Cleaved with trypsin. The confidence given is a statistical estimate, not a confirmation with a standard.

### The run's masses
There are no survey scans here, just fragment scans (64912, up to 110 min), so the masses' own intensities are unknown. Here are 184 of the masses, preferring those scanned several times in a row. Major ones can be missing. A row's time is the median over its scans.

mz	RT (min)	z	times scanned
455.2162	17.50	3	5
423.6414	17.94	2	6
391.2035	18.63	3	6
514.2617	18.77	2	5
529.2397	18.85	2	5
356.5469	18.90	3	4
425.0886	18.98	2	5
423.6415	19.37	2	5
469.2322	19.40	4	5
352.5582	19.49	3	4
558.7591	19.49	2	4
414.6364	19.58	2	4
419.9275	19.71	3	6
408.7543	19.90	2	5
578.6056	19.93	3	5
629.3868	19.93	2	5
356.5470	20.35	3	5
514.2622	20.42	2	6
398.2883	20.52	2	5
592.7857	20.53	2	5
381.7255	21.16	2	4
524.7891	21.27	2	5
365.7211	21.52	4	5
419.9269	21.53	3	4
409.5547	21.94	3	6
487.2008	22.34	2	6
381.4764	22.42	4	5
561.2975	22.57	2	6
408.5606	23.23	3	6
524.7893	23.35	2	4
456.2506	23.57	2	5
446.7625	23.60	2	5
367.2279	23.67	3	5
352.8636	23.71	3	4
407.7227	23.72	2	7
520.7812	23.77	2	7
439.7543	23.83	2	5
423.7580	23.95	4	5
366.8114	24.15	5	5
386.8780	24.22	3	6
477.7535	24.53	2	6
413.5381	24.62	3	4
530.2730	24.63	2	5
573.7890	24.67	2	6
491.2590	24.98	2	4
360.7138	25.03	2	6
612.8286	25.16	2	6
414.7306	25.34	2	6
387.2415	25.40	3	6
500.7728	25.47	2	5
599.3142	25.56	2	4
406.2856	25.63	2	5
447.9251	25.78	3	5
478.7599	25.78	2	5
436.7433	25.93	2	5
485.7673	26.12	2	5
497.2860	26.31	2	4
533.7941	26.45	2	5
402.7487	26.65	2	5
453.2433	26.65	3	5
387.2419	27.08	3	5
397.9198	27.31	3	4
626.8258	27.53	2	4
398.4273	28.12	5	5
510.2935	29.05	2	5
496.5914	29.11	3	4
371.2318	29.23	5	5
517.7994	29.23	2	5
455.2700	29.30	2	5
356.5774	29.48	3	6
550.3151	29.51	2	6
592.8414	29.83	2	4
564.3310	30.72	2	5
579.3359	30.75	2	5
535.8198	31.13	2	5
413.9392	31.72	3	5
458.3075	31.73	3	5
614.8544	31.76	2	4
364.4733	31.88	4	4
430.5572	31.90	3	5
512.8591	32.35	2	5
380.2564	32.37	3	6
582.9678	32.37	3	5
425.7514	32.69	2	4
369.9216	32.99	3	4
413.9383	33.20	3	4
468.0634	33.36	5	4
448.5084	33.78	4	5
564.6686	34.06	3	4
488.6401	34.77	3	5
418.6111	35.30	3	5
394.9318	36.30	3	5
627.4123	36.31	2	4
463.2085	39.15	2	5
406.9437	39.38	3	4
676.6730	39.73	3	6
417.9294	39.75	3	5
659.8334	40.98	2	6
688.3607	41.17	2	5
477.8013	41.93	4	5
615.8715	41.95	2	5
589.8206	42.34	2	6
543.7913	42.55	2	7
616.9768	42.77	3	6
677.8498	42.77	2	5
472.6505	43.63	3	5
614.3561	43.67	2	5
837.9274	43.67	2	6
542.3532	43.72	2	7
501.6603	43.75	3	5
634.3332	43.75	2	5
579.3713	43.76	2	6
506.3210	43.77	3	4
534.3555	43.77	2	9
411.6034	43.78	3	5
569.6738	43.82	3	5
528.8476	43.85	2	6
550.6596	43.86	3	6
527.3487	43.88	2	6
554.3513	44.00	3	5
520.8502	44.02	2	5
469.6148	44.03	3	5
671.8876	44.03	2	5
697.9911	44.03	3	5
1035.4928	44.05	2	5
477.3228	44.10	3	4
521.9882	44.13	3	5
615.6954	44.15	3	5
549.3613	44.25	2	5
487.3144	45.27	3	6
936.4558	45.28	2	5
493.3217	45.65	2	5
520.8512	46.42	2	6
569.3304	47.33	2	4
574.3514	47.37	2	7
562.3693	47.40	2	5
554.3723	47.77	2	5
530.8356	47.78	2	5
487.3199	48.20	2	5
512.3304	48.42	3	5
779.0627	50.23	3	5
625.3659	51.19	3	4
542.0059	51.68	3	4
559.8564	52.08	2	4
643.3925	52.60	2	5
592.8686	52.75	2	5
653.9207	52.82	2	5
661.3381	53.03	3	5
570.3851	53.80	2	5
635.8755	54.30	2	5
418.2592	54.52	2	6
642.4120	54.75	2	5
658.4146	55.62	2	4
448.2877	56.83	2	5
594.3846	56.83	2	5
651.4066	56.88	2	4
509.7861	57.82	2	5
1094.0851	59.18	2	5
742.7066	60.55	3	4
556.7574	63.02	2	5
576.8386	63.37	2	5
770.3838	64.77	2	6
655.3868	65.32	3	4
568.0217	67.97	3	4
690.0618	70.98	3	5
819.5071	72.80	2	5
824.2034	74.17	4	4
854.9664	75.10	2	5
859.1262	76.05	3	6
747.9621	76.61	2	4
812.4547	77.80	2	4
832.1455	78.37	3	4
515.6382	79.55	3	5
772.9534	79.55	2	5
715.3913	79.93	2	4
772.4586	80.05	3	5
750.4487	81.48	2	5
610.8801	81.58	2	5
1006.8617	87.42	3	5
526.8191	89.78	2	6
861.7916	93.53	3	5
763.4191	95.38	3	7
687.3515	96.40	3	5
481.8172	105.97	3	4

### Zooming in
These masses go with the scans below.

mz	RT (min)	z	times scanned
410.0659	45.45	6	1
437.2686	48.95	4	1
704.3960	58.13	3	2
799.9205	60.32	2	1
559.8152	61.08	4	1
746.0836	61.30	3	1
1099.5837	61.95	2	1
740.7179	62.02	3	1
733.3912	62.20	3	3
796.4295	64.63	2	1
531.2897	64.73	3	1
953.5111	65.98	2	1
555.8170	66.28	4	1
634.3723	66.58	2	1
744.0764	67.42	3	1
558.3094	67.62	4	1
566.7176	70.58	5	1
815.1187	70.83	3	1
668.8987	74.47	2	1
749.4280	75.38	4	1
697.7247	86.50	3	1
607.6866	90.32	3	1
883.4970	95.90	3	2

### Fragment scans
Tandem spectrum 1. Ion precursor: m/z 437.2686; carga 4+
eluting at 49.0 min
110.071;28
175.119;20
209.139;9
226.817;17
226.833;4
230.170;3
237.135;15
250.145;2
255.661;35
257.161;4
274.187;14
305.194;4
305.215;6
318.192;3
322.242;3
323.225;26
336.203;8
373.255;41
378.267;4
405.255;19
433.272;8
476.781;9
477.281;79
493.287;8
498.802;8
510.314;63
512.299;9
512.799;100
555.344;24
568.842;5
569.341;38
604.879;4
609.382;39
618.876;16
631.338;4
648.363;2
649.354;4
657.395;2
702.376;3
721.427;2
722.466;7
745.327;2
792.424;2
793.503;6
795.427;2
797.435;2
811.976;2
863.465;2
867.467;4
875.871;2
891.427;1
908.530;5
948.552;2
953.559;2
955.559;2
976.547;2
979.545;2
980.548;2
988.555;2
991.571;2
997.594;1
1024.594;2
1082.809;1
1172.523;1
Proposed peptide: [+304.2071]-SGPFIFAISAK[+304.2071]
Probability: 80%
Other candidates: other (20%)
Interpreted peaks:
110.071;28 none
175.119;20 none
209.139;9 none
226.817;17 none
226.833;4 none
230.170;3 none
237.135;15 none
250.145;2 none
255.661;35 none
257.161;4 none
274.187;14 none
305.194;4 y3^2+
305.215;6 none
318.192;3 none
322.242;3 none
323.225;26 none
336.203;8 none
373.255;41 none
378.267;4 none
405.255;19 none
433.272;8 none
476.781;9 none
477.281;79 none
493.287;8 none
498.802;8 none
510.314;63 none
512.299;9 none
512.799;100 none
555.344;24 none
568.842;5 none
569.341;38 none
604.879;4 none
609.382;39 y3
618.876;16 none
631.338;4 none
648.363;2 none
649.354;4 none
657.395;2 none
702.376;3 none
721.427;2 none
722.466;7 y4
745.327;2 none
792.424;2 none
793.503;6 y5
795.427;2 none
797.435;2 none
811.976;2 none
863.465;2 none
867.467;4 none
875.871;2 none
891.427;1 none
908.530;5 none
948.552;2 none
953.559;2 none
955.559;2 none
976.547;2 none
979.545;2 none
980.548;2 none
988.555;2 none
991.571;2 none
997.594;1 none
1024.594;2 none
1082.809;1 none
1172.523;1 none

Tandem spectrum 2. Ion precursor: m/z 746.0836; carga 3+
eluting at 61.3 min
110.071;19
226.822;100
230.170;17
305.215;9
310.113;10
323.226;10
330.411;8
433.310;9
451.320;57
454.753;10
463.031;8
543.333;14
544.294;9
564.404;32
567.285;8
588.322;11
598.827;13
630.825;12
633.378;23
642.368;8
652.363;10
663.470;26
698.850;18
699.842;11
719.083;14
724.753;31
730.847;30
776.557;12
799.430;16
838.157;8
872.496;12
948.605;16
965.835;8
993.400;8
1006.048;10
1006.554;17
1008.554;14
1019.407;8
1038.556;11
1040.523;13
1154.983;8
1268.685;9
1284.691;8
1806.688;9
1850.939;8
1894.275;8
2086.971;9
Proposed peptide: [+304.2071]-M[+15.9949]VTFHTNHGDIVIK[+304.2071]
Probability: 99%
Interpreted peaks:
110.071;19 immonium H
226.822;100 none
230.170;17 none
305.215;9 tag ion
310.113;10 int. HGD
323.226;10 none
330.411;8 none
433.310;9 y1-18
451.320;57 y1
454.753;10 none
463.031;8 none
543.333;14 y7^2+
544.294;9 none
564.404;32 y2
567.285;8 b7-18^2+
588.322;11 none
598.827;13 none
630.825;12 none
633.378;23 none
642.368;8 y9-17^2+
652.363;10 b3
663.470;26 y3
698.850;18 none
699.842;11 none
719.083;14 none
724.753;31 precursor-64^3+
730.847;30 b10^2+
776.557;12 y4
799.430;16 b4
838.157;8 none
872.496;12 b5-64
948.605;16 y6
965.835;8 none
993.400;8 none
1006.048;10 none
1006.554;17 none
1008.554;14 none
1019.407;8 none
1038.556;11 none
1040.523;13 none
1154.983;8 none
1268.685;9 none
1284.691;8 none
1806.688;9 none
1850.939;8 none
1894.275;8 none
2086.971;9 none

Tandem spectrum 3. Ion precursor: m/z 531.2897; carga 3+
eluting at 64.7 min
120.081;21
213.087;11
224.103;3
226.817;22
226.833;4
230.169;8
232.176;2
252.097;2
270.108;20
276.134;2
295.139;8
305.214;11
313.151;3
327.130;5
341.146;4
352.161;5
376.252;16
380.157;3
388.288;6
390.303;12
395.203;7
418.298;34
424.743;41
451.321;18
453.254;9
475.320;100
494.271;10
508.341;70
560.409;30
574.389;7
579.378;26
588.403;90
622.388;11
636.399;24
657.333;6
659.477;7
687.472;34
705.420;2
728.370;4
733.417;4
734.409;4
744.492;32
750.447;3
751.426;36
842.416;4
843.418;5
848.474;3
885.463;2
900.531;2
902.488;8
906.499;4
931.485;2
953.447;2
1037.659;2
Proposed peptide: [+304.2071]-AVFQNAYVGYR
Probability: 99%
Interpreted peaks:
120.081;21 immonium F
213.087;11 none
224.103;3 none
226.817;22 none
226.833;4 none
230.169;8 none
232.176;2 none
252.097;2 none
270.108;20 none
276.134;2 none
295.139;8 none
305.214;11 tag ion
313.151;3 none
327.130;5 none
341.146;4 none
352.161;5 none
376.252;16 b1
380.157;3 none
388.288;6 none
390.303;12 none
395.203;7 y3
418.298;34 none
424.743;41 none
451.321;18 none
453.254;9 none
475.320;100 b2
494.271;10 y4
508.341;70 none
560.409;30 none
574.389;7 none
579.378;26 none
588.403;90 none
622.388;11 b3
636.399;24 none
657.333;6 y5
659.477;7 none
687.472;34 none
705.420;2 none
728.370;4 y6
733.417;4 b4-17
734.409;4 none
744.492;32 none
750.447;3 b4
751.426;36 none
842.416;4 y7
843.418;5 none
848.474;3 none
885.463;2 none
900.531;2 none
902.488;8 none
906.499;4 none
931.485;2 none
953.447;2 y8-17
1037.659;2 none

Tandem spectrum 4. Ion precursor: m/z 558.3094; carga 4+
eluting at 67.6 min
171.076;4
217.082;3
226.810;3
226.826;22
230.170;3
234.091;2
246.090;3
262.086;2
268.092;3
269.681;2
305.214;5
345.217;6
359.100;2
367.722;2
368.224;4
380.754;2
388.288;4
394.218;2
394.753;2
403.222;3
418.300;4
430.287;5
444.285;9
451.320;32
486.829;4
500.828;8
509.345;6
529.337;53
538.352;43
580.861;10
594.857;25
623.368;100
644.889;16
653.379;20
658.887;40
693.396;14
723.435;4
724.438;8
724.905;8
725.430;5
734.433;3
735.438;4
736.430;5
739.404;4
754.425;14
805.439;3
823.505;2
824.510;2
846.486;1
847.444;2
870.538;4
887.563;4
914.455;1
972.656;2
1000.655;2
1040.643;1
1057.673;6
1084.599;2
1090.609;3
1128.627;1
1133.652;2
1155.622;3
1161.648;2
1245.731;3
Proposed peptide: [+304.2071]-LRDVVIGMGAC[+57.0215]TDSK[+304.2071]
Probability: 99%
Interpreted peaks:
171.076;4 none
217.082;3 int. TD
226.810;3 none
226.826;22 none
230.170;3 none
234.091;2 int. C[+57.0215]T-28
246.090;3 int. GMG
262.086;2 int. C[+57.0215]T
268.092;3 none
269.681;2 y2^2+
305.214;5 tag ion
345.217;6 b3^2+
359.100;2 none
367.722;2 none
368.224;4 none
380.754;2 none
388.288;4 none
394.218;2 none
394.753;2 b4^2+
403.222;3 none
418.300;4 b1
430.287;5 none
444.285;9 b5^2+
451.320;32 y1
486.829;4 none
500.828;8 b6^2+
509.345;6 none
529.337;53 b7^2+
538.352;43 y2
580.861;10 none
594.857;25 b8^2+
623.368;100 b9^2+
644.889;16 none
653.379;20 y3
658.887;40 b10^2+
693.396;14 none
723.435;4 none
724.438;8 none
724.905;8 none
725.430;5 none
734.433;3 none
735.438;4 none
736.430;5 none
739.404;4 none
754.425;14 y4
805.439;3 none
823.505;2 none
824.510;2 none
846.486;1 none
847.444;2 none
870.538;4 b5-17
887.563;4 b5
914.455;1 y5
972.656;2 a6
1000.655;2 b6
1040.643;1 b7-17
1057.673;6 b7
1084.599;2 none
1090.609;3 none
1128.627;1 none
1133.652;2 none
1155.622;3 none
1161.648;2 none
1245.731;3 b9

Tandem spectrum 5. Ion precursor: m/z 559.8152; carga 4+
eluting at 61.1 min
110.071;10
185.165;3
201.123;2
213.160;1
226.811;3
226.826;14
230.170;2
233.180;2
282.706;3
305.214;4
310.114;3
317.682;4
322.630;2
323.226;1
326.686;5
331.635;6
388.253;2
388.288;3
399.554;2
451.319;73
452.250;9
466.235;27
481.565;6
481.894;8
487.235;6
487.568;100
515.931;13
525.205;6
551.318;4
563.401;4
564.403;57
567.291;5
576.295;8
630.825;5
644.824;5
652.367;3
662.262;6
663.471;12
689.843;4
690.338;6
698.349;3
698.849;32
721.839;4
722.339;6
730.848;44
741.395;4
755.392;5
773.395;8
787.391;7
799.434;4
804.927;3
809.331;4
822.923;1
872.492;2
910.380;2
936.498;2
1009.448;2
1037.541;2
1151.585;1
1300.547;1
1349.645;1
Same neutral mass as scan 2, in a different charge state and at about the same time. The peaks in common include scan 2's b3, b4, b10^2+, y1, y2 and y3.
Proposed peptide: [+304.2071]-M[+15.9949]VTFHTNHGDIVIK[+304.2071]
Probability: 99%
Interpreted peaks:
110.071;10 immonium H
185.165;3 int. IV-28
201.123;2 int. VT
213.160;1 int. IV
226.811;3 none
226.826;14 none
230.170;2 none
233.180;2 none
282.706;3 y2^2+
305.214;4 tag ion
310.114;3 int. HGD
317.682;4 none
322.630;2 none
323.226;1 none
326.686;5 none
331.635;6 none
388.253;2 none
388.288;3 none
399.554;2 none
451.319;73 y1
452.250;9 b1
466.235;27 none
481.565;6 none
481.894;8 none
487.235;6 none
487.568;100 b10^3+
515.931;13 none
525.205;6 none
551.318;4 b2
563.401;4 none
564.403;57 y2
567.291;5 b7-18^2+
576.295;8 b7^2+
630.825;5 none
644.824;5 b8^2+
652.367;3 b3
662.262;6 none
663.471;12 y3
689.843;4 none
690.338;6 none
698.349;3 none
698.849;32 none
721.839;4 b10-18^2+
722.339;6 b10-17^2+
730.848;44 b10^2+
741.395;4 none
755.392;5 none
773.395;8 none
787.391;7 b11^2+
799.434;4 b4
804.927;3 none
809.331;4 none
822.923;1 none
872.492;2 b5-64
910.380;2 none
936.498;2 b5
1009.448;2 none
1037.541;2 b6
1151.585;1 b7
1300.547;1 none
1349.645;1 none

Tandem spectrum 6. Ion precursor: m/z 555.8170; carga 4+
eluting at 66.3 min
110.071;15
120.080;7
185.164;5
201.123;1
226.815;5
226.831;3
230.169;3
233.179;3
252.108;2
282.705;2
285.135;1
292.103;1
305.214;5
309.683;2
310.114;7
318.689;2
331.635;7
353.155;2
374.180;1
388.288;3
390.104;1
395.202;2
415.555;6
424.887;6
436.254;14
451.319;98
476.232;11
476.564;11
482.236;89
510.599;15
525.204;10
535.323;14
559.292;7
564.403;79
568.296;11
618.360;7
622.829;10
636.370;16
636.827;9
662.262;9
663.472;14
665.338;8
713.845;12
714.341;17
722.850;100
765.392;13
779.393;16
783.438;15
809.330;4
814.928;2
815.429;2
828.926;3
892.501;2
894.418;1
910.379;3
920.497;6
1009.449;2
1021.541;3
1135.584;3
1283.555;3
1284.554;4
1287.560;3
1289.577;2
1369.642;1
Compared with scan 2, the neutral mass is about 15.99 Da lighter. The peaks in common include that scan's y1, y2 and y3. Moved by the same mass, divided by the ion's charge: scan 2's b3 to 636.370, b4 to 783.438, b10^2+ to 722.850.
Proposed peptide: [+304.2071]-MVTFHTNHGDIVIK[+304.2071]
Probability: 99%
Interpreted peaks:
110.071;15 immonium H
120.080;7 immonium F
185.164;5 none
201.123;1 int. VT
226.815;5 none
226.831;3 none
230.169;3 none
233.179;3 none
252.108;2 int. NH
282.705;2 y2^2+
285.135;1 int. FH
292.103;1 none
305.214;5 tag ion
309.683;2 none
310.114;7 int. HGD
318.689;2 none
331.635;7 none
353.155;2 int. HTN
374.180;1 none
388.288;3 none
390.104;1 none
395.202;2 none
415.555;6 none
424.887;6 b8^3+
436.254;14 b1
451.319;98 y1
476.232;11 none
476.564;11 none
482.236;89 b10^3+
510.599;15 none
525.204;10 none
535.323;14 b2
559.292;7 b7-18^2+
564.403;79 y2
568.296;11 b7^2+
618.360;7 b3-18
622.829;10 none
636.370;16 b3
636.827;9 b8^2+
662.262;9 none
663.472;14 y3
665.338;8 b9^2+
713.845;12 b10-18^2+
714.341;17 b10-17^2+
722.850;100 b10^2+
765.392;13 none
779.393;16 b11^2+
783.438;15 b4
809.330;4 none
814.928;2 none
815.429;2 none
828.926;3 b12^2+
892.501;2 a5
894.418;1 none
910.379;3 none
920.497;6 b5
1009.449;2 none
1021.541;3 b6
1135.584;3 b7
1283.555;3 none
1284.554;4 none
1287.560;3 none
1289.577;2 none
1369.642;1 none

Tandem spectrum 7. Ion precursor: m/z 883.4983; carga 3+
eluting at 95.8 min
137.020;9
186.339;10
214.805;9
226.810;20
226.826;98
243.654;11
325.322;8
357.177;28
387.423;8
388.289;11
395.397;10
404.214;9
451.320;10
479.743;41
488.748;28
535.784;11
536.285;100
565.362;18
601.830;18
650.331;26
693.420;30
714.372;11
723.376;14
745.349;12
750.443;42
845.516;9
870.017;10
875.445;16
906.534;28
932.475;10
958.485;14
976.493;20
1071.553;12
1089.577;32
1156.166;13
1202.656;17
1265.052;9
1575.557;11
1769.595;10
Proposed peptide: [+304.2071]-TEDPQTIIQDILAGVGGANK[+304.2071]
Probability: 99%
Interpreted peaks:
137.020;9 none
186.339;10 none
214.805;9 none
226.810;20 none
226.826;98 none
243.654;11 none
325.322;8 none
357.177;28 int. IQD
387.423;8 none
388.289;11 none
395.397;10 none
404.214;9 none
451.320;10 y1
479.743;41 none
488.748;28 none
535.784;11 none
536.285;100 none
565.362;18 y2
601.830;18 none
650.331;26 b3
693.420;30 y4
714.372;11 none
723.376;14 none
745.349;12 none
750.443;42 y5
845.516;9 none
870.017;10 none
875.445;16 b5
906.534;28 y7
932.475;10 none
958.485;14 b6-18
976.493;20 b6
1071.553;12 b7-18
1089.577;32 b7
1156.166;13 none
1202.656;17 b8
1265.052;9 none
1575.557;11 none
1769.595;10 none

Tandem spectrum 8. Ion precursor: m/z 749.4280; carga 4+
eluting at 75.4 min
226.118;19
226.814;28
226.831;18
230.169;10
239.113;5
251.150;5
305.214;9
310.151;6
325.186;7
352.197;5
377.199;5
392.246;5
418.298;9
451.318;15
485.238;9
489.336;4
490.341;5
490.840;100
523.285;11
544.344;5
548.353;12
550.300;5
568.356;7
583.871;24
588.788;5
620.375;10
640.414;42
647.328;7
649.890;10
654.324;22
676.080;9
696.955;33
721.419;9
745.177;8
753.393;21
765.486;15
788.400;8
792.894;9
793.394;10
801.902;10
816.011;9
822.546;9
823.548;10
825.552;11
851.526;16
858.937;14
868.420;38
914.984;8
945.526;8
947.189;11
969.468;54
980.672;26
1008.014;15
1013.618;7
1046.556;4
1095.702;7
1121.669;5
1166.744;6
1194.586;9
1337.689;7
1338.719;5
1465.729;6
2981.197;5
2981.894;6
Proposed peptide: [+304.2071]-SMMVDTPQVATHLLADPK[+304.2071]K[+304.2071]
Probability: 99%
Interpreted peaks:
226.118;19 int. PQ
226.814;28 none
226.831;18 none
230.169;10 none
239.113;5 int. TH
251.150;5 int. HL
305.214;9 tag ion
310.151;6 int. ATH
325.186;7 int. PQV
352.197;5 int. THL
377.199;5 none
392.246;5 b1
418.298;9 none
451.318;15 y1
485.238;9 none
489.336;4 none
490.341;5 none
490.840;100 y3^2+
523.285;11 b2
544.344;5 y9^3+
548.353;12 y4^2+
550.300;5 none
568.356;7 none
583.871;24 y5^2+
588.788;5 none
620.375;10 none
640.414;42 y6^2+
647.328;7 none
649.890;10 none
654.324;22 b3
676.080;9 y13^3+
696.955;33 y7^2+
721.419;9 none
745.177;8 precursor-17^4+
753.393;21 b4
765.486;15 y8^2+
788.400;8 none
792.894;9 b12-18^2+
793.394;10 b12-18^2+ isotope
801.902;10 b12^2+
816.011;9 y9^2+
822.546;9 none
823.548;10 none
825.552;11 none
851.526;16 y10^2+
858.937;14 none
868.420;38 b5
914.984;8 b14^2+
945.526;8 none
947.189;11 none
969.468;54 b6
980.672;26 y3
1008.014;15 b16^2+
1013.618;7 y13^2+
1046.556;4 none
1095.702;7 y4
1121.669;5 none
1166.744;6 y5
1194.586;9 b8
1337.689;7 none
1338.719;5 none
1465.729;6 b11
2981.197;5 none
2981.894;6 none

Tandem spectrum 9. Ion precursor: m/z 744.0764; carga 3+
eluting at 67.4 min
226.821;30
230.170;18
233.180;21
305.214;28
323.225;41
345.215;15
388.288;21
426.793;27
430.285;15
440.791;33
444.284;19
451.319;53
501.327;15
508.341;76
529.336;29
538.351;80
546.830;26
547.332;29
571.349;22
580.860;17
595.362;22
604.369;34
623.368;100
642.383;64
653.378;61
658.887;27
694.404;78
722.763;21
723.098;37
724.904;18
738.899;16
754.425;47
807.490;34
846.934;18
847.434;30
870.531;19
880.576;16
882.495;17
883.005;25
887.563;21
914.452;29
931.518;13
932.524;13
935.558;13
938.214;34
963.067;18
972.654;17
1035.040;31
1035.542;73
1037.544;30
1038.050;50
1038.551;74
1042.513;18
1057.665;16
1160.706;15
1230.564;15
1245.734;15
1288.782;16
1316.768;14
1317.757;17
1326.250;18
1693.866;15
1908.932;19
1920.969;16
The same neutral mass as scan 4, at another charge and at about the same time. Shared peaks include scan 4's b9, b9^2+, b10^2+, y1, y2, y3, y4 and y5.
Proposed peptide: [+304.2071]-LRDVVIGMGAC[+57.0215]TDSK[+304.2071]
Probability: 99%
Interpreted peaks:
226.821;30 none
230.170;18 none
233.180;21 none
305.214;28 tag ion
323.225;41 none
345.215;15 b3^2+
388.288;21 none
426.793;27 none
430.285;15 none
440.791;33 none
444.284;19 b5^2+
451.319;53 y1
501.327;15 none
508.341;76 none
529.336;29 b7^2+
538.351;80 y2
546.830;26 none
547.332;29 none
571.349;22 none
580.860;17 none
595.362;22 none
604.369;34 none
623.368;100 b9^2+
642.383;64 none
653.378;61 y3
658.887;27 b10^2+
694.404;78 none
722.763;21 none
723.098;37 none
724.904;18 none
738.899;16 b11^2+
754.425;47 y4
807.490;34 none
846.934;18 b13^2+
847.434;30 b13^2+ isotope
870.531;19 b5-17
880.576;16 none
882.495;17 none
883.005;25 none
887.563;21 b5
914.452;29 y5
931.518;13 none
932.524;13 none
935.558;13 none
938.214;34 none
963.067;18 none
972.654;17 none
1035.040;31 none
1035.542;73 none
1037.544;30 none
1038.050;50 none
1038.551;74 none
1042.513;18 y7
1057.665;16 b7
1160.706;15 none
1230.564;15 y9
1245.734;15 b9
1288.782;16 none
1316.768;14 b10
1317.757;17 none
1326.250;18 none
1693.866;15 none
1908.932;19 none
1920.969;16 none

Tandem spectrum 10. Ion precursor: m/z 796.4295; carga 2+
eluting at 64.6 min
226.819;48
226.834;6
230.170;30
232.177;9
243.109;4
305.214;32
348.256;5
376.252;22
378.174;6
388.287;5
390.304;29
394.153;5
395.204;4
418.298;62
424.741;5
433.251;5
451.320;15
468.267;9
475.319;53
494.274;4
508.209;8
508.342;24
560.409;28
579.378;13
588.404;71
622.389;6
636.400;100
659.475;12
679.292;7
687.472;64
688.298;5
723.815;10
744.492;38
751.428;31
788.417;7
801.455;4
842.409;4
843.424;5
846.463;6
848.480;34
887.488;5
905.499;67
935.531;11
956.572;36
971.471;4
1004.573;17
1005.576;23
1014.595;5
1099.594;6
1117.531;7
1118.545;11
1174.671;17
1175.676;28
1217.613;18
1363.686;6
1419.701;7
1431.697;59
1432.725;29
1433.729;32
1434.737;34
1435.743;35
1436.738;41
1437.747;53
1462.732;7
The same neutral mass as scan 3, at another charge and at about the same time. The peaks in common include scan 3's b1, b2, b3, y3, y4 and y7.
Proposed peptide: [+304.2071]-AVFQNAYVGYR
Probability: 90%
Interpreted peaks:
226.819;48 none
226.834;6 none
230.170;30 none
232.177;9 none
243.109;4 none
305.214;32 tag ion
348.256;5 a1
376.252;22 b1
378.174;6 y3-17
388.287;5 none
390.304;29 none
394.153;5 none
395.204;4 y3
418.298;62 none
424.741;5 none
433.251;5 none
451.320;15 none
468.267;9 none
475.319;53 b2
494.274;4 y4
508.209;8 none
508.342;24 none
560.409;28 none
579.378;13 none
588.404;71 none
622.389;6 b3
636.400;100 none
659.475;12 none
679.292;7 none
687.472;64 none
688.298;5 none
723.815;10 none
744.492;38 none
751.428;31 none
788.417;7 none
801.455;4 none
842.409;4 y7
843.424;5 none
846.463;6 b5-18
848.480;34 none
887.488;5 none
905.499;67 none
935.531;11 b6
956.572;36 none
971.471;4 none
1004.573;17 none
1005.576;23 none
1014.595;5 none
1099.594;6 none
1117.531;7 y9
1118.545;11 none
1174.671;17 none
1175.676;28 none
1217.613;18 none
1363.686;6 none
1419.701;7 none
1431.697;59 none
1432.725;29 none
1433.729;32 none
1434.737;34 none
1435.743;35 none
1436.738;41 none
1437.747;53 none
1462.732;7 none

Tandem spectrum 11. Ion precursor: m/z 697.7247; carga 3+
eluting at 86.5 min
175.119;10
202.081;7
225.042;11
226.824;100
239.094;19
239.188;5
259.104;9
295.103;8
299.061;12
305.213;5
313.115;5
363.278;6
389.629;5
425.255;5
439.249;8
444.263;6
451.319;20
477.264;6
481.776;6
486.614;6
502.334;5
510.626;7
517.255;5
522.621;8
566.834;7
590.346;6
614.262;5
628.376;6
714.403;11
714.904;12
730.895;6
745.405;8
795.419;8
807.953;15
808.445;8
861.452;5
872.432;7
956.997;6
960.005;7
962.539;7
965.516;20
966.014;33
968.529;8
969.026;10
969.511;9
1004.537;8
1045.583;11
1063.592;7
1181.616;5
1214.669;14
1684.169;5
Proposed peptide: [+304.2071]-GDIMRPIPFEELLTR
Probability: 99%
Interpreted peaks:
175.119;10 y1
202.081;7 none
225.042;11 none
226.824;100 none
239.094;19 none
239.188;5 none
259.104;9 none
295.103;8 none
299.061;12 none
305.213;5 tag ion
313.115;5 none
363.278;6 none
389.629;5 none
425.255;5 none
439.249;8 b5^2+
444.263;6 none
451.319;20 none
477.264;6 b2
481.776;6 none
486.614;6 none
502.334;5 y4
510.626;7 none
517.255;5 none
522.621;8 none
566.834;7 none
590.346;6 b3
614.262;5 none
628.376;6 none
714.403;11 none
714.904;12 none
730.895;6 b10^2+
745.405;8 none
795.419;8 b11^2+
807.953;15 y13^2+
808.445;8 none
861.452;5 none
872.432;7 none
956.997;6 none
960.005;7 none
962.539;7 none
965.516;20 none
966.014;33 none
968.529;8 none
969.026;10 none
969.511;9 none
1004.537;8 y8
1045.583;11 none
1063.592;7 none
1181.616;5 none
1214.669;14 y10
1684.169;5 none

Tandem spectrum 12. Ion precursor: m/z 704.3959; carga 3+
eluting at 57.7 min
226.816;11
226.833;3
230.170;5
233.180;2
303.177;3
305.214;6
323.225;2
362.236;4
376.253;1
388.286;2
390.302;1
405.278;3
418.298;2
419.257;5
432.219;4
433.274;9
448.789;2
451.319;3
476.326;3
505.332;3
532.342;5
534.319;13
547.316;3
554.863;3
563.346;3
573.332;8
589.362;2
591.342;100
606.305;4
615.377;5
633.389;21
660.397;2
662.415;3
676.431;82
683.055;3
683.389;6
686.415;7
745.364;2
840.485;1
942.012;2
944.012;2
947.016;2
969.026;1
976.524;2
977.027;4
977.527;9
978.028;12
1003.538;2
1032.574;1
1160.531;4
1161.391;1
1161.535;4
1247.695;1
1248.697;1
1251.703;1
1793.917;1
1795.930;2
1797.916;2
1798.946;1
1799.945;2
Proposed peptide: [+304.2071]-ITK[+304.2071]PSWTAADEQR
Probability: 65%
Other candidates: other (35%)
Interpreted peaks:
226.816;11 none
226.833;3 none
230.170;5 none
233.180;2 none
303.177;3 y2
305.214;6 tag ion
323.225;2 none
362.236;4 none
376.253;1 none
388.286;2 none
390.302;1 a1
405.278;3 none
418.298;2 b1
419.257;5 none
432.219;4 y3
433.274;9 none
448.789;2 none
451.319;3 none
476.326;3 b3^2+
505.332;3 none
532.342;5 none
534.319;13 none
547.316;3 none
554.863;3 none
563.346;3 none
573.332;8 none
589.362;2 none
591.342;100 none
606.305;4 none
615.377;5 none
633.389;21 none
660.397;2 none
662.415;3 none
676.431;82 none
683.055;3 none
683.389;6 none
686.415;7 none
745.364;2 none
840.485;1 b10^2+
942.012;2 none
944.012;2 none
947.016;2 none
969.026;1 b12^2+
976.524;2 none
977.027;4 none
977.527;9 none
978.028;12 none
1003.538;2 none
1032.574;1 none
1160.531;4 y10
1161.391;1 none
1161.535;4 y10 isotope
1247.695;1 none
1248.697;1 none
1251.703;1 none
1793.917;1 none
1795.930;2 none
1797.916;2 none
1798.946;1 none
1799.945;2 none

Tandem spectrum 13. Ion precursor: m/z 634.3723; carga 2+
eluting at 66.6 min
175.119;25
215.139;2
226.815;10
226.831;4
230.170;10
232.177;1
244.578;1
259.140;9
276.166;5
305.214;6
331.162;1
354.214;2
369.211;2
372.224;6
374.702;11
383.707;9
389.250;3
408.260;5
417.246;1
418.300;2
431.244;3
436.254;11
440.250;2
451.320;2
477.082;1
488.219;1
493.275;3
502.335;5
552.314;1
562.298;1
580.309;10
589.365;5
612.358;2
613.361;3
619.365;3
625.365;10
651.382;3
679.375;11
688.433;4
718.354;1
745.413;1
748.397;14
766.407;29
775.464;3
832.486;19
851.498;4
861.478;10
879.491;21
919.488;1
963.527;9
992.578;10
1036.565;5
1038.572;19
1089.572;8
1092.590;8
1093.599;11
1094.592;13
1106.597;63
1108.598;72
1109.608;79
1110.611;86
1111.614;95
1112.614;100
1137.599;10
Proposed peptide: [+304.2071]-MGSVSLLTR
Probability: 99%
Interpreted peaks:
175.119;25 y1
215.139;2 none
226.815;10 none
226.831;4 none
230.170;10 none
232.177;1 none
244.578;1 none
259.140;9 y2-17
276.166;5 y2
305.214;6 tag ion
331.162;1 int. GSVS
354.214;2 none
369.211;2 none
372.224;6 y3-17
374.702;11 none
383.707;9 none
389.250;3 y3
408.260;5 a1
417.246;1 none
418.300;2 none
431.244;3 none
436.254;11 b1
440.250;2 none
451.320;2 none
477.082;1 none
488.219;1 none
493.275;3 b2
502.335;5 y4
552.314;1 a3
562.298;1 b3-18
580.309;10 b3
589.365;5 y5
612.358;2 none
613.361;3 none
619.365;3 none
625.365;10 precursor-18^2+
651.382;3 a4
679.375;11 b4
688.433;4 y6
718.354;1 none
745.413;1 none
748.397;14 b5-18
766.407;29 b5
775.464;3 y7
832.486;19 y8
851.498;4 a6
861.478;10 b6-18
879.491;21 b6
919.488;1 none
963.527;9 none
992.578;10 b7
1036.565;5 none
1038.572;19 none
1089.572;8 none
1092.590;8 none
1093.599;11 none
1094.592;13 none
1106.597;63 none
1108.598;72 none
1109.608;79 none
1110.611;86 none
1111.614;95 none
1112.614;100 none
1137.599;10 none

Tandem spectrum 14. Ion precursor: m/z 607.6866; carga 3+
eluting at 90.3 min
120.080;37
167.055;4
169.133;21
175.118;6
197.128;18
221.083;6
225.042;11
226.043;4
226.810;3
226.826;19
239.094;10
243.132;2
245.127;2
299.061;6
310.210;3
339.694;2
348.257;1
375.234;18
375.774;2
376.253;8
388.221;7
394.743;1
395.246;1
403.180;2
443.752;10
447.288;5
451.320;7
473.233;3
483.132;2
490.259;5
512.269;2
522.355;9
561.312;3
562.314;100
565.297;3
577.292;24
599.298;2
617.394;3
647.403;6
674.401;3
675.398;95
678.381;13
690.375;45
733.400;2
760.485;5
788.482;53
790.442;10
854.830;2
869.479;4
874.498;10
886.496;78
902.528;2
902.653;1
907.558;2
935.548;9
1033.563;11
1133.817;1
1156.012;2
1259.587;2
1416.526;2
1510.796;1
Proposed peptide: [+304.2071]-AADILFPVISDSIR
Probability: 99%
Interpreted peaks:
120.080;37 immonium F
167.055;4 none
169.133;21 int. PV-28
175.118;6 y1
197.128;18 int. PV
221.083;6 none
225.042;11 none
226.043;4 none
226.810;3 none
226.826;19 none
239.094;10 none
243.132;2 none
245.127;2 int. FP
299.061;6 none
310.210;3 int. PVI
339.694;2 none
348.257;1 a1
375.234;18 y3
375.774;2 none
376.253;8 b1
388.221;7 none
394.743;1 none
395.246;1 none
403.180;2 int. ISDS
443.752;10 y8^2+
447.288;5 b2
451.320;7 none
473.233;3 y4-17
483.132;2 none
490.259;5 y4
512.269;2 int. PVISD
522.355;9 none
561.312;3 none
562.314;100 b3
565.297;3 none
577.292;24 y5
599.298;2 int. PVISDS
617.394;3 none
647.403;6 a4
674.401;3 none
675.398;95 b4
678.381;13 none
690.375;45 y6
733.400;2 none
760.485;5 a5
788.482;53 b5
790.442;10 none
854.830;2 none
869.479;4 none
874.498;10 none
886.496;78 y8
902.528;2 none
902.653;1 none
907.558;2 a6
935.548;9 b6
1033.563;11 y9
1133.817;1 none
1156.012;2 none
1259.587;2 none
1416.526;2 none
1510.796;1 none

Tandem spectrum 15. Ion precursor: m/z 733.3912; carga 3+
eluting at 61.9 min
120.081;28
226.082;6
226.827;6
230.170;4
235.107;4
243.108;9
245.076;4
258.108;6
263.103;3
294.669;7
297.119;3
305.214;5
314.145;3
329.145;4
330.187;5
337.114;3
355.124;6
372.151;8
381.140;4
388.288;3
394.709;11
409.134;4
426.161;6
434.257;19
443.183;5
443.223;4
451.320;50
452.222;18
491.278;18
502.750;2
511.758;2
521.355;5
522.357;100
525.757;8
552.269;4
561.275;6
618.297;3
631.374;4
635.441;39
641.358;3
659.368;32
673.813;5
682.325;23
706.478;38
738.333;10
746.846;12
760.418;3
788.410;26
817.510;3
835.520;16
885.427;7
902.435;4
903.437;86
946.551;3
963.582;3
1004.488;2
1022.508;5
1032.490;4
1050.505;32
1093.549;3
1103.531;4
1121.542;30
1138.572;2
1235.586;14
Proposed peptide: [+304.2071]-EGPAEDFANQEAIAK[+304.2071]
Probability: 99%
Interpreted peaks:
120.081;28 immonium F
226.082;6 none
226.827;6 none
230.170;4 none
235.107;4 int. DF-28
243.108;9 int. NQ
245.076;4 int. ED
258.108;6 int. QE
263.103;3 int. DF
294.669;7 none
297.119;3 none
305.214;5 tag ion
314.145;3 int. ANQ
329.145;4 int. QEA
330.187;5 none
337.114;3 none
355.124;6 none
372.151;8 int. NQE
381.140;4 none
388.288;3 none
394.709;11 none
409.134;4 none
426.161;6 none
434.257;19 b1
443.183;5 none
443.223;4 none
451.320;50 y1
452.222;18 none
491.278;18 b2
502.750;2 none
511.758;2 none
521.355;5 none
522.357;100 y2
525.757;8 none
552.269;4 none
561.275;6 none
618.297;3 none
631.374;4 a4
635.441;39 y3
641.358;3 b4-18
659.368;32 b4
673.813;5 none
682.325;23 none
706.478;38 y4
738.333;10 none
746.846;12 none
760.418;3 a5
788.410;26 b5
817.510;3 y5-18
835.520;16 y5
885.427;7 b6-18
902.435;4 none
903.437;86 b6
946.551;3 y6-17
963.582;3 y6
1004.488;2 none
1022.508;5 a7
1032.490;4 b7-18
1050.505;32 b7
1093.549;3 a8
1103.531;4 b8-18
1121.542;30 b8
1138.572;2 none
1235.586;14 b9

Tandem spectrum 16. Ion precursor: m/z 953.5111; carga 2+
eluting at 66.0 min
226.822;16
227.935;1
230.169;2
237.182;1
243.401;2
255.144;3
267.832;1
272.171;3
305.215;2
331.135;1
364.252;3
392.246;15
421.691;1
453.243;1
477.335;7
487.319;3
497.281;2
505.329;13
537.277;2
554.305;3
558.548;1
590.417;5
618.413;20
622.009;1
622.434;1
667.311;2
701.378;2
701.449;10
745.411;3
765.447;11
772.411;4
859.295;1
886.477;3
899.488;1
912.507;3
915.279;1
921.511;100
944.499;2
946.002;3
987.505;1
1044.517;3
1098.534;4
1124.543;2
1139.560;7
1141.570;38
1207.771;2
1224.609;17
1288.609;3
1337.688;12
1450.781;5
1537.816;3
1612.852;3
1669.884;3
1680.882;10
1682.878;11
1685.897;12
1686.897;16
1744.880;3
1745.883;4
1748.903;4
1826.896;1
Proposed peptide: [+304.2071]-SILM[+15.9949]PGGGTAFGPQPR
Probability: 99%
Interpreted peaks:
226.822;16 none
227.935;1 none
230.169;2 none
237.182;1 none
243.401;2 none
255.144;3 y2-17
267.832;1 none
272.171;3 y2
305.215;2 tag ion
331.135;1 none
364.252;3 a1
392.246;15 b1
421.691;1 none
453.243;1 none
477.335;7 a2
487.319;3 b2-18
497.281;2 y4
505.329;13 b2
537.277;2 y5-17
554.305;3 y5
558.548;1 none
590.417;5 a3
618.413;20 b3
622.009;1 none
622.434;1 none
667.311;2 none
701.378;2 y6
701.449;10 b4-64
745.411;3 none
765.447;11 b4
772.411;4 y7
859.295;1 none
886.477;3 none
899.488;1 none
912.507;3 none
915.279;1 none
921.511;100 precursor-64^2+
944.499;2 precursor-18^2+
946.002;3 none
987.505;1 y10
1044.517;3 y11
1098.534;4 none
1124.543;2 y12-17
1139.560;7 none
1141.570;38 y12
1207.771;2 none
1224.609;17 y13-64
1288.609;3 y13
1337.688;12 y14-64
1450.781;5 y15-64
1537.816;3 none
1612.852;3 none
1669.884;3 none
1680.882;10 none
1682.878;11 none
1685.897;12 none
1686.897;16 none
1744.880;3 none
1745.883;4 none
1748.903;4 none
1826.896;1 none

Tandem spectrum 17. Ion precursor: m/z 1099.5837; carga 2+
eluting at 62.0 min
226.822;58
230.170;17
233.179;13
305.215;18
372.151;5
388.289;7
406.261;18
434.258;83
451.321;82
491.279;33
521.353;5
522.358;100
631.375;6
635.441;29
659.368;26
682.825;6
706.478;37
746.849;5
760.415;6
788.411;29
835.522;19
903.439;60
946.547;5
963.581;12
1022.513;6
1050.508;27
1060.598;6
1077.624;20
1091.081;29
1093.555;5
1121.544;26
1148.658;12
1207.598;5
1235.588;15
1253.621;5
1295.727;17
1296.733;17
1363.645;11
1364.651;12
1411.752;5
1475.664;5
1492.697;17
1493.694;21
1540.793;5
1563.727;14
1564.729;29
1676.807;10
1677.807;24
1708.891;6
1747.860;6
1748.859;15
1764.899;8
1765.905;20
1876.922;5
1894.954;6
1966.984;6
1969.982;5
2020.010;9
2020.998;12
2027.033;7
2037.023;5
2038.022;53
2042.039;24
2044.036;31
Same neutral mass as scan 15, at another charge and at about the same time. Shared peaks include scan 15's b8, b9, y1, y2, y3, y4, y5 and y6.
Proposed peptide: [+304.2071]-EGPAEDFANQEAIAK[+304.2071]
Probability: 99%
Interpreted peaks:
226.822;58 none
230.170;17 none
233.179;13 none
305.215;18 tag ion
372.151;5 int. NQE
388.289;7 none
406.261;18 a1
434.258;83 b1
451.321;82 y1
491.279;33 b2
521.353;5 none
522.358;100 y2
631.375;6 a4
635.441;29 y3
659.368;26 b4
682.825;6 none
706.478;37 y4
746.849;5 none
760.415;6 a5
788.411;29 b5
835.522;19 y5
903.439;60 b6
946.547;5 y6-17
963.581;12 y6
1022.513;6 a7
1050.508;27 b7
1060.598;6 y7-17
1077.624;20 y7
1091.081;29 none
1093.555;5 a8
1121.544;26 b8
1148.658;12 y8
1207.598;5 a9
1235.588;15 b9
1253.621;5 none
1295.727;17 y9
1296.733;17 y9 isotope
1363.645;11 b10
1364.651;12 b10 isotope
1411.752;5 none
1475.664;5 b11-17
1492.697;17 b11
1493.694;21 b11 isotope
1540.793;5 none
1563.727;14 b12
1564.729;29 none
1676.807;10 b13
1677.807;24 none
1708.891;6 none
1747.860;6 b14
1748.859;15 none
1764.899;8 y14
1765.905;20 none
1876.922;5 none
1894.954;6 none
1966.984;6 none
1969.982;5 none
2020.010;9 none
2020.998;12 none
2027.033;7 none
2037.023;5 none
2038.022;53 none
2042.039;24 none
2044.036;31 none

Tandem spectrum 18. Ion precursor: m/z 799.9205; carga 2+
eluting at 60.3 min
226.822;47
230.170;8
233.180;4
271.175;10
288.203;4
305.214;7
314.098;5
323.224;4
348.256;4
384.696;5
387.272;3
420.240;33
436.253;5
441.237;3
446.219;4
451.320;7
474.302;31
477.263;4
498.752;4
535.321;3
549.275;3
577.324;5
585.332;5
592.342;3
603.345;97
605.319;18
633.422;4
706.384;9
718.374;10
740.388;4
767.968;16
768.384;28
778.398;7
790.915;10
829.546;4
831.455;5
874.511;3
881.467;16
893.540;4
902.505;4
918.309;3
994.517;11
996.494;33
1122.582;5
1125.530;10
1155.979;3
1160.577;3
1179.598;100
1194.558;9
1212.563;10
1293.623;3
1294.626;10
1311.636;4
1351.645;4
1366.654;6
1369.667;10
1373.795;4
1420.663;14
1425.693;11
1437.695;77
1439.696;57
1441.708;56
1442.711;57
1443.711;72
Proposed peptide: [+304.2071]-DGQYIDESVLR
Probability: 99%
Interpreted peaks:
226.822;47 none
230.170;8 none
233.180;4 none
271.175;10 y2-17
288.203;4 y2
305.214;7 tag ion
314.098;5 none
323.224;4 none
348.256;4 none
384.696;5 none
387.272;3 y3
420.240;33 b1
436.253;5 none
441.237;3 none
446.219;4 none
451.320;7 none
474.302;31 y4
477.263;4 b2
498.752;4 none
535.321;3 none
549.275;3 none
577.324;5 a3
585.332;5 y5-18
592.342;3 none
603.345;97 y5
605.319;18 b3
633.422;4 none
706.384;9 none
718.374;10 y6
740.388;4 a4
767.968;16 none
768.384;28 b4
778.398;7 none
790.915;10 precursor-18^2+
829.546;4 none
831.455;5 y7
874.511;3 none
881.467;16 b5
893.540;4 none
902.505;4 none
918.309;3 none
994.517;11 y8
996.494;33 b6
1122.582;5 y9
1125.530;10 b7
1155.979;3 none
1160.577;3 none
1179.598;100 y10
1194.558;9 b8-18
1212.563;10 b8
1293.623;3 b9-18
1294.626;10 none
1311.636;4 b9
1351.645;4 none
1366.654;6 none
1369.667;10 none
1373.795;4 none
1420.663;14 none
1425.693;11 none
1437.695;77 none
1439.696;57 none
1441.708;56 none
1442.711;57 none
1443.711;72 none
Likely also present: [+304.2071]-MVGNPVM[+15.9949]VK[+304.2071], charge 2, m/z 799.97; its peaks: 451.320: y1, 535.321: b2, 592.342: b3, 706.384: b4, 893.540: y5, 902.505: b6

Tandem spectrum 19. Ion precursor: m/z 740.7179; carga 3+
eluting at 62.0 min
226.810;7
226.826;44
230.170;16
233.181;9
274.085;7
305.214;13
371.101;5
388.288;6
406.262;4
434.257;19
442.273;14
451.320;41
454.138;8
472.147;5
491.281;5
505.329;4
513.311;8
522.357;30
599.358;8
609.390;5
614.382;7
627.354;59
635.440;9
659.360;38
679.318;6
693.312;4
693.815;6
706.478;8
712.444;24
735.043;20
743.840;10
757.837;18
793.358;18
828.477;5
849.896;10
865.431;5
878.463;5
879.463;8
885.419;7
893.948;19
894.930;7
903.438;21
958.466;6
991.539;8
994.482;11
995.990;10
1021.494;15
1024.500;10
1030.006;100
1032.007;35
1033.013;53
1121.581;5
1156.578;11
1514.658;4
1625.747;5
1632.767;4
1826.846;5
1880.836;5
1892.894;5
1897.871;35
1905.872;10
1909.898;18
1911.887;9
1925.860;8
Against scan 17, this peptide measures about 21.98 Da heavier. Recurring here: that scan's b1, b2, y1, y2, y3 and y4. Moved by the same mass: scan 17's b11 to 1514.658.
Proposed peptide: [+304.2071]-EGPAEDFANQEAIAK[+304.2071], carrying a sodium ion in place of a proton (+21.982 Da) at an undetermined site
Probability: 90%
Interpreted peaks:
226.810;7 none
226.826;44 none
230.170;16 none
233.181;9 none
274.085;7 none
305.214;13 tag ion
371.101;5 none
388.288;6 none
406.262;4 a1
434.257;19 b1
442.273;14 none
451.320;41 y1
454.138;8 none
472.147;5 none
491.281;5 b2
505.329;4 y2-17
513.311;8 none
522.357;30 y2
599.358;8 none
609.390;5 none
614.382;7 none
627.354;59 none
635.440;9 y3
659.360;38 none
679.318;6 none
693.312;4 none
693.815;6 none
706.478;8 y4
712.444;24 none
735.043;20 precursor-17^3+
743.840;10 none
757.837;18 none
793.358;18 none
828.477;5 none
849.896;10 none
865.431;5 y13^2+
878.463;5 none
879.463;8 none
885.419;7 none
893.948;19 y14^2+
894.930;7 none
903.438;21 none
958.466;6 none
991.539;8 none
994.482;11 none
995.990;10 none
1021.494;15 none
1024.500;10 none
1030.006;100 none
1032.007;35 none
1033.013;53 none
1121.581;5 none
1156.578;11 none
1514.658;4 b11
1625.747;5 none
1632.767;4 none
1826.846;5 none
1880.836;5 none
1892.894;5 none
1897.871;35 none
1905.872;10 none
1909.898;18 none
1911.887;9 none
1925.860;8 none

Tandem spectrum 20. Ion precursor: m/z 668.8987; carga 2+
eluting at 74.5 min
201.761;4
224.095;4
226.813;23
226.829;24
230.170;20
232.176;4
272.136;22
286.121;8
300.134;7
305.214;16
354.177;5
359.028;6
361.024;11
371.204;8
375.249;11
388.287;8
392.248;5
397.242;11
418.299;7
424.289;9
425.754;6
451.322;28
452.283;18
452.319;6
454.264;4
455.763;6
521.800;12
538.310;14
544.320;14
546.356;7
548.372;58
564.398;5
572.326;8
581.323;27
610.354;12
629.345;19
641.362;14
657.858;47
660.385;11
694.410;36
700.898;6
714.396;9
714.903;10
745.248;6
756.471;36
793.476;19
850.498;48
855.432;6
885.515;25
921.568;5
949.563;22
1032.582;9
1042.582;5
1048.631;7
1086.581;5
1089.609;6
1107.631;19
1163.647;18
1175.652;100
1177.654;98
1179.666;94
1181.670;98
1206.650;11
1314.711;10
Proposed peptide: [+304.2071]-FELVGVVNR
Probability: 99%
Interpreted peaks:
201.761;4 none
224.095;4 none
226.813;23 none
226.829;24 none
230.170;20 none
232.176;4 none
272.136;22 y2-17
286.121;8 none
300.134;7 none
305.214;16 tag ion
354.177;5 none
359.028;6 none
361.024;11 none
371.204;8 y3-17
375.249;11 none
388.287;8 none
392.248;5 none
397.242;11 none
418.299;7 none
424.289;9 a1
425.754;6 none
451.322;28 none
452.283;18 b1
452.319;6 none
454.264;4 none
455.763;6 none
521.800;12 none
538.310;14 none
544.320;14 y5
546.356;7 none
548.372;58 none
564.398;5 none
572.326;8 none
581.323;27 b2
610.354;12 none
629.345;19 none
641.362;14 none
657.858;47 none
660.385;11 precursor-17^2+
694.410;36 b3
700.898;6 none
714.396;9 none
714.903;10 none
745.248;6 none
756.471;36 y7
793.476;19 b4
850.498;48 b5
855.432;6 none
885.515;25 y8
921.568;5 a6
949.563;22 b6
1032.582;9 none
1042.582;5 none
1048.631;7 b7
1086.581;5 none
1089.609;6 none
1107.631;19 none
1163.647;18 none
1175.652;100 none
1177.654;98 none
1179.666;94 none
1181.670;98 none
1206.650;11 none
1314.711;10 none

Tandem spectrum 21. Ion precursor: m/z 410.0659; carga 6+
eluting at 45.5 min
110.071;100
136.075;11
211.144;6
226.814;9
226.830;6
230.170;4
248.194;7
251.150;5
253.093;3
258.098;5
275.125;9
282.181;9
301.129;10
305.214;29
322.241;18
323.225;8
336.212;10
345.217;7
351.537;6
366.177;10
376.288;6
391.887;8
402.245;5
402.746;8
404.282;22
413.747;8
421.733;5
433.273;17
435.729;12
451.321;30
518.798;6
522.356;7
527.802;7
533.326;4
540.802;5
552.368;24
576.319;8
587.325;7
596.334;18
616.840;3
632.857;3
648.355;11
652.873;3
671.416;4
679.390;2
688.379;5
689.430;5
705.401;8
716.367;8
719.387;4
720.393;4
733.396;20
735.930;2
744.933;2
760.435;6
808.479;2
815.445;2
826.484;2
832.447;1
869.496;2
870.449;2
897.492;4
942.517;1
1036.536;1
Proposed peptide: [+304.2071]-QYHHPLAIHLDHHTK[+304.2071]
Probability: 99%
Interpreted peaks:
110.071;100 immonium H
136.075;11 immonium Y
211.144;6 int. PL
226.814;9 none
226.830;6 none
230.170;4 none
248.194;7 none
251.150;5 int. IH
253.093;3 int. DH
258.098;5 none
275.125;9 int. HH
282.181;9 int. PLA
301.129;10 int. YH
305.214;29 tag ion
322.241;18 none
323.225;8 none
336.212;10 y3-18^2+
345.217;7 y3^2+
351.537;6 none
366.177;10 int. HLD
376.288;6 none
391.887;8 none
402.245;5 none
402.746;8 none
404.282;22 none
413.747;8 y4^2+
421.733;5 none
433.273;17 b1
435.729;12 b4^2+
451.321;30 y1
518.798;6 y6-18^2+
522.356;7 none
527.802;7 y6^2+
533.326;4 none
540.802;5 b6^2+
552.368;24 y2
576.319;8 b7^2+
587.325;7 y7-18^2+
596.334;18 b2
616.840;3 none
632.857;3 b8^2+
648.355;11 none
652.873;3 y8^2+
671.416;4 y3-18
679.390;2 y9-18^2+
688.379;5 none
689.430;5 y3
705.401;8 a3
716.367;8 b3-17
719.387;4 none
720.393;4 none
733.396;20 b3
735.930;2 y10-18^2+
744.933;2 y10^2+
760.435;6 none
808.479;2 y4-18
815.445;2 b11^2+
826.484;2 y4
832.447;1 none
869.496;2 none
870.449;2 b4
897.492;4 none
942.517;1 none
1036.536;1 none

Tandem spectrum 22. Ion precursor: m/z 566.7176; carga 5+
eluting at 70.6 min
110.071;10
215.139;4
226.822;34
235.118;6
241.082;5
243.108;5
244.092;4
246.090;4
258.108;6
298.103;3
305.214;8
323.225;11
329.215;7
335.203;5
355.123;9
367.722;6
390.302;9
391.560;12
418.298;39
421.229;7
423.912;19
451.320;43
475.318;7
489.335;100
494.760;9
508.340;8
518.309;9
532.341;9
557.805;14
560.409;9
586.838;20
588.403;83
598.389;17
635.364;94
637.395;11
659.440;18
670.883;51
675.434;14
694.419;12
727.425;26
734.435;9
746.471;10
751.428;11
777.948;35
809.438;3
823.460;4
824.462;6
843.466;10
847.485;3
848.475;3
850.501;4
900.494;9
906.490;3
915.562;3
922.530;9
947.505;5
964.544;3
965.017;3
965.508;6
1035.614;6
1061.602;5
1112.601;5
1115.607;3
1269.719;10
Proposed peptide: no reliable match

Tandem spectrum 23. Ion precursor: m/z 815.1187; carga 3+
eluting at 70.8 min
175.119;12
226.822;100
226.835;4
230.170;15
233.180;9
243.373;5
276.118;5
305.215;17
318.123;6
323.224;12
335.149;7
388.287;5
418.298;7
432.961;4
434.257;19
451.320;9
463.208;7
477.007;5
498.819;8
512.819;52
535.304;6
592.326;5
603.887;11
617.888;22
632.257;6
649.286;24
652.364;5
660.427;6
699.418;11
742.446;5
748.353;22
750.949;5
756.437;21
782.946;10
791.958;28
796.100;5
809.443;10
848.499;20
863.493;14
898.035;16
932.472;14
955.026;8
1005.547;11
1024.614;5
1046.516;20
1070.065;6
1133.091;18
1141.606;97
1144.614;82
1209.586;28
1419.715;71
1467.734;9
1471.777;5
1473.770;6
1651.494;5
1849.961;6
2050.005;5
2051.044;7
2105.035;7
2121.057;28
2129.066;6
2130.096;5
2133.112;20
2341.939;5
Proposed peptide: [+304.2071]-ETGK[+304.2071]PIYNAIVWQC[+57.0215]R
Probability: 99%
Interpreted peaks:
175.119;12 y1
226.822;100 none
226.835;4 none
230.170;15 none
233.180;9 none
243.373;5 none
276.118;5 none
305.215;17 tag ion
318.123;6 y2-17
323.224;12 none
335.149;7 y2
388.287;5 none
418.298;7 none
432.961;4 none
434.257;19 b1
451.320;9 none
463.208;7 y3
477.007;5 none
498.819;8 none
512.819;52 b4^2+
535.304;6 b2
592.326;5 b3
603.887;11 none
617.888;22 b6^2+
632.257;6 y4-17
649.286;24 y4
652.364;5 none
660.427;6 none
699.418;11 b7^2+
742.446;5 none
748.353;22 y5
750.949;5 none
756.437;21 b8^2+
782.946;10 b9-18^2+
791.958;28 b9^2+
796.100;5 none
809.443;10 precursor-17^3+
848.499;20 b10^2+
863.493;14 none
898.035;16 b11^2+
932.472;14 y7
955.026;8 y13^2+
1005.547;11 y14^2+
1024.614;5 b4
1046.516;20 y8
1070.065;6 none
1133.091;18 none
1141.606;97 none
1144.614;82 none
1209.586;28 y9
1419.715;71 y11
1467.734;9 none
1471.777;5 none
1473.770;6 none
1651.494;5 none
1849.961;6 none
2050.005;5 none
2051.044;7 none
2105.035;7 none
2121.057;28 none
2129.066;6 none
2130.096;5 none
2133.112;20 none
2341.939;5 none

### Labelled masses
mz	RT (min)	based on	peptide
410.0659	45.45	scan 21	[+304.2071]-QYHHPLAIHLDHHTK[+304.2071]
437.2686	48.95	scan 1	[+304.2071]-SGPFIFAISAK[+304.2071] (uncertain)
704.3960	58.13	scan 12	[+304.2071]-ITK[+304.2071]PSWTAADEQR (uncertain)
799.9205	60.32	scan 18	[+304.2071]-DGQYIDESVLR
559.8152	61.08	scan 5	[+304.2071]-M[+15.9949]VTFHTNHGDIVIK[+304.2071]
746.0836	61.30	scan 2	[+304.2071]-M[+15.9949]VTFHTNHGDIVIK[+304.2071]
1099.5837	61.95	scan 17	[+304.2071]-EGPAEDFANQEAIAK[+304.2071]
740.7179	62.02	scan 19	[+304.2071]-EGPAEDFANQEAIAK[+304.2071] and a sodium ion in place of a proton (+21.982 Da), position not fixed by the fragments
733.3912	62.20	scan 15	[+304.2071]-EGPAEDFANQEAIAK[+304.2071]
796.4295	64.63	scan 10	[+304.2071]-AVFQNAYVGYR
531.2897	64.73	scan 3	[+304.2071]-AVFQNAYVGYR
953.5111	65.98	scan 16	[+304.2071]-SILM[+15.9949]PGGGTAFGPQPR
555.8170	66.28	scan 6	[+304.2071]-MVTFHTNHGDIVIK[+304.2071]
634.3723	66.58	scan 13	[+304.2071]-MGSVSLLTR
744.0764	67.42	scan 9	[+304.2071]-LRDVVIGMGAC[+57.0215]TDSK[+304.2071]
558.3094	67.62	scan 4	[+304.2071]-LRDVVIGMGAC[+57.0215]TDSK[+304.2071]
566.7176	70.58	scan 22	unknown
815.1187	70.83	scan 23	[+304.2071]-ETGK[+304.2071]PIYNAIVWQC[+57.0215]R
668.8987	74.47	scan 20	[+304.2071]-FELVGVVNR
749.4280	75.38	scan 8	[+304.2071]-SMMVDTPQVATHLLADPK[+304.2071]K[+304.2071]
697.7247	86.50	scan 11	[+304.2071]-GDIMRPIPFEELLTR
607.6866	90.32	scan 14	[+304.2071]-AADILFPVISDSIR
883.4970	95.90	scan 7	[+304.2071]-TEDPQTIIQDILAGVGGANK[+304.2071]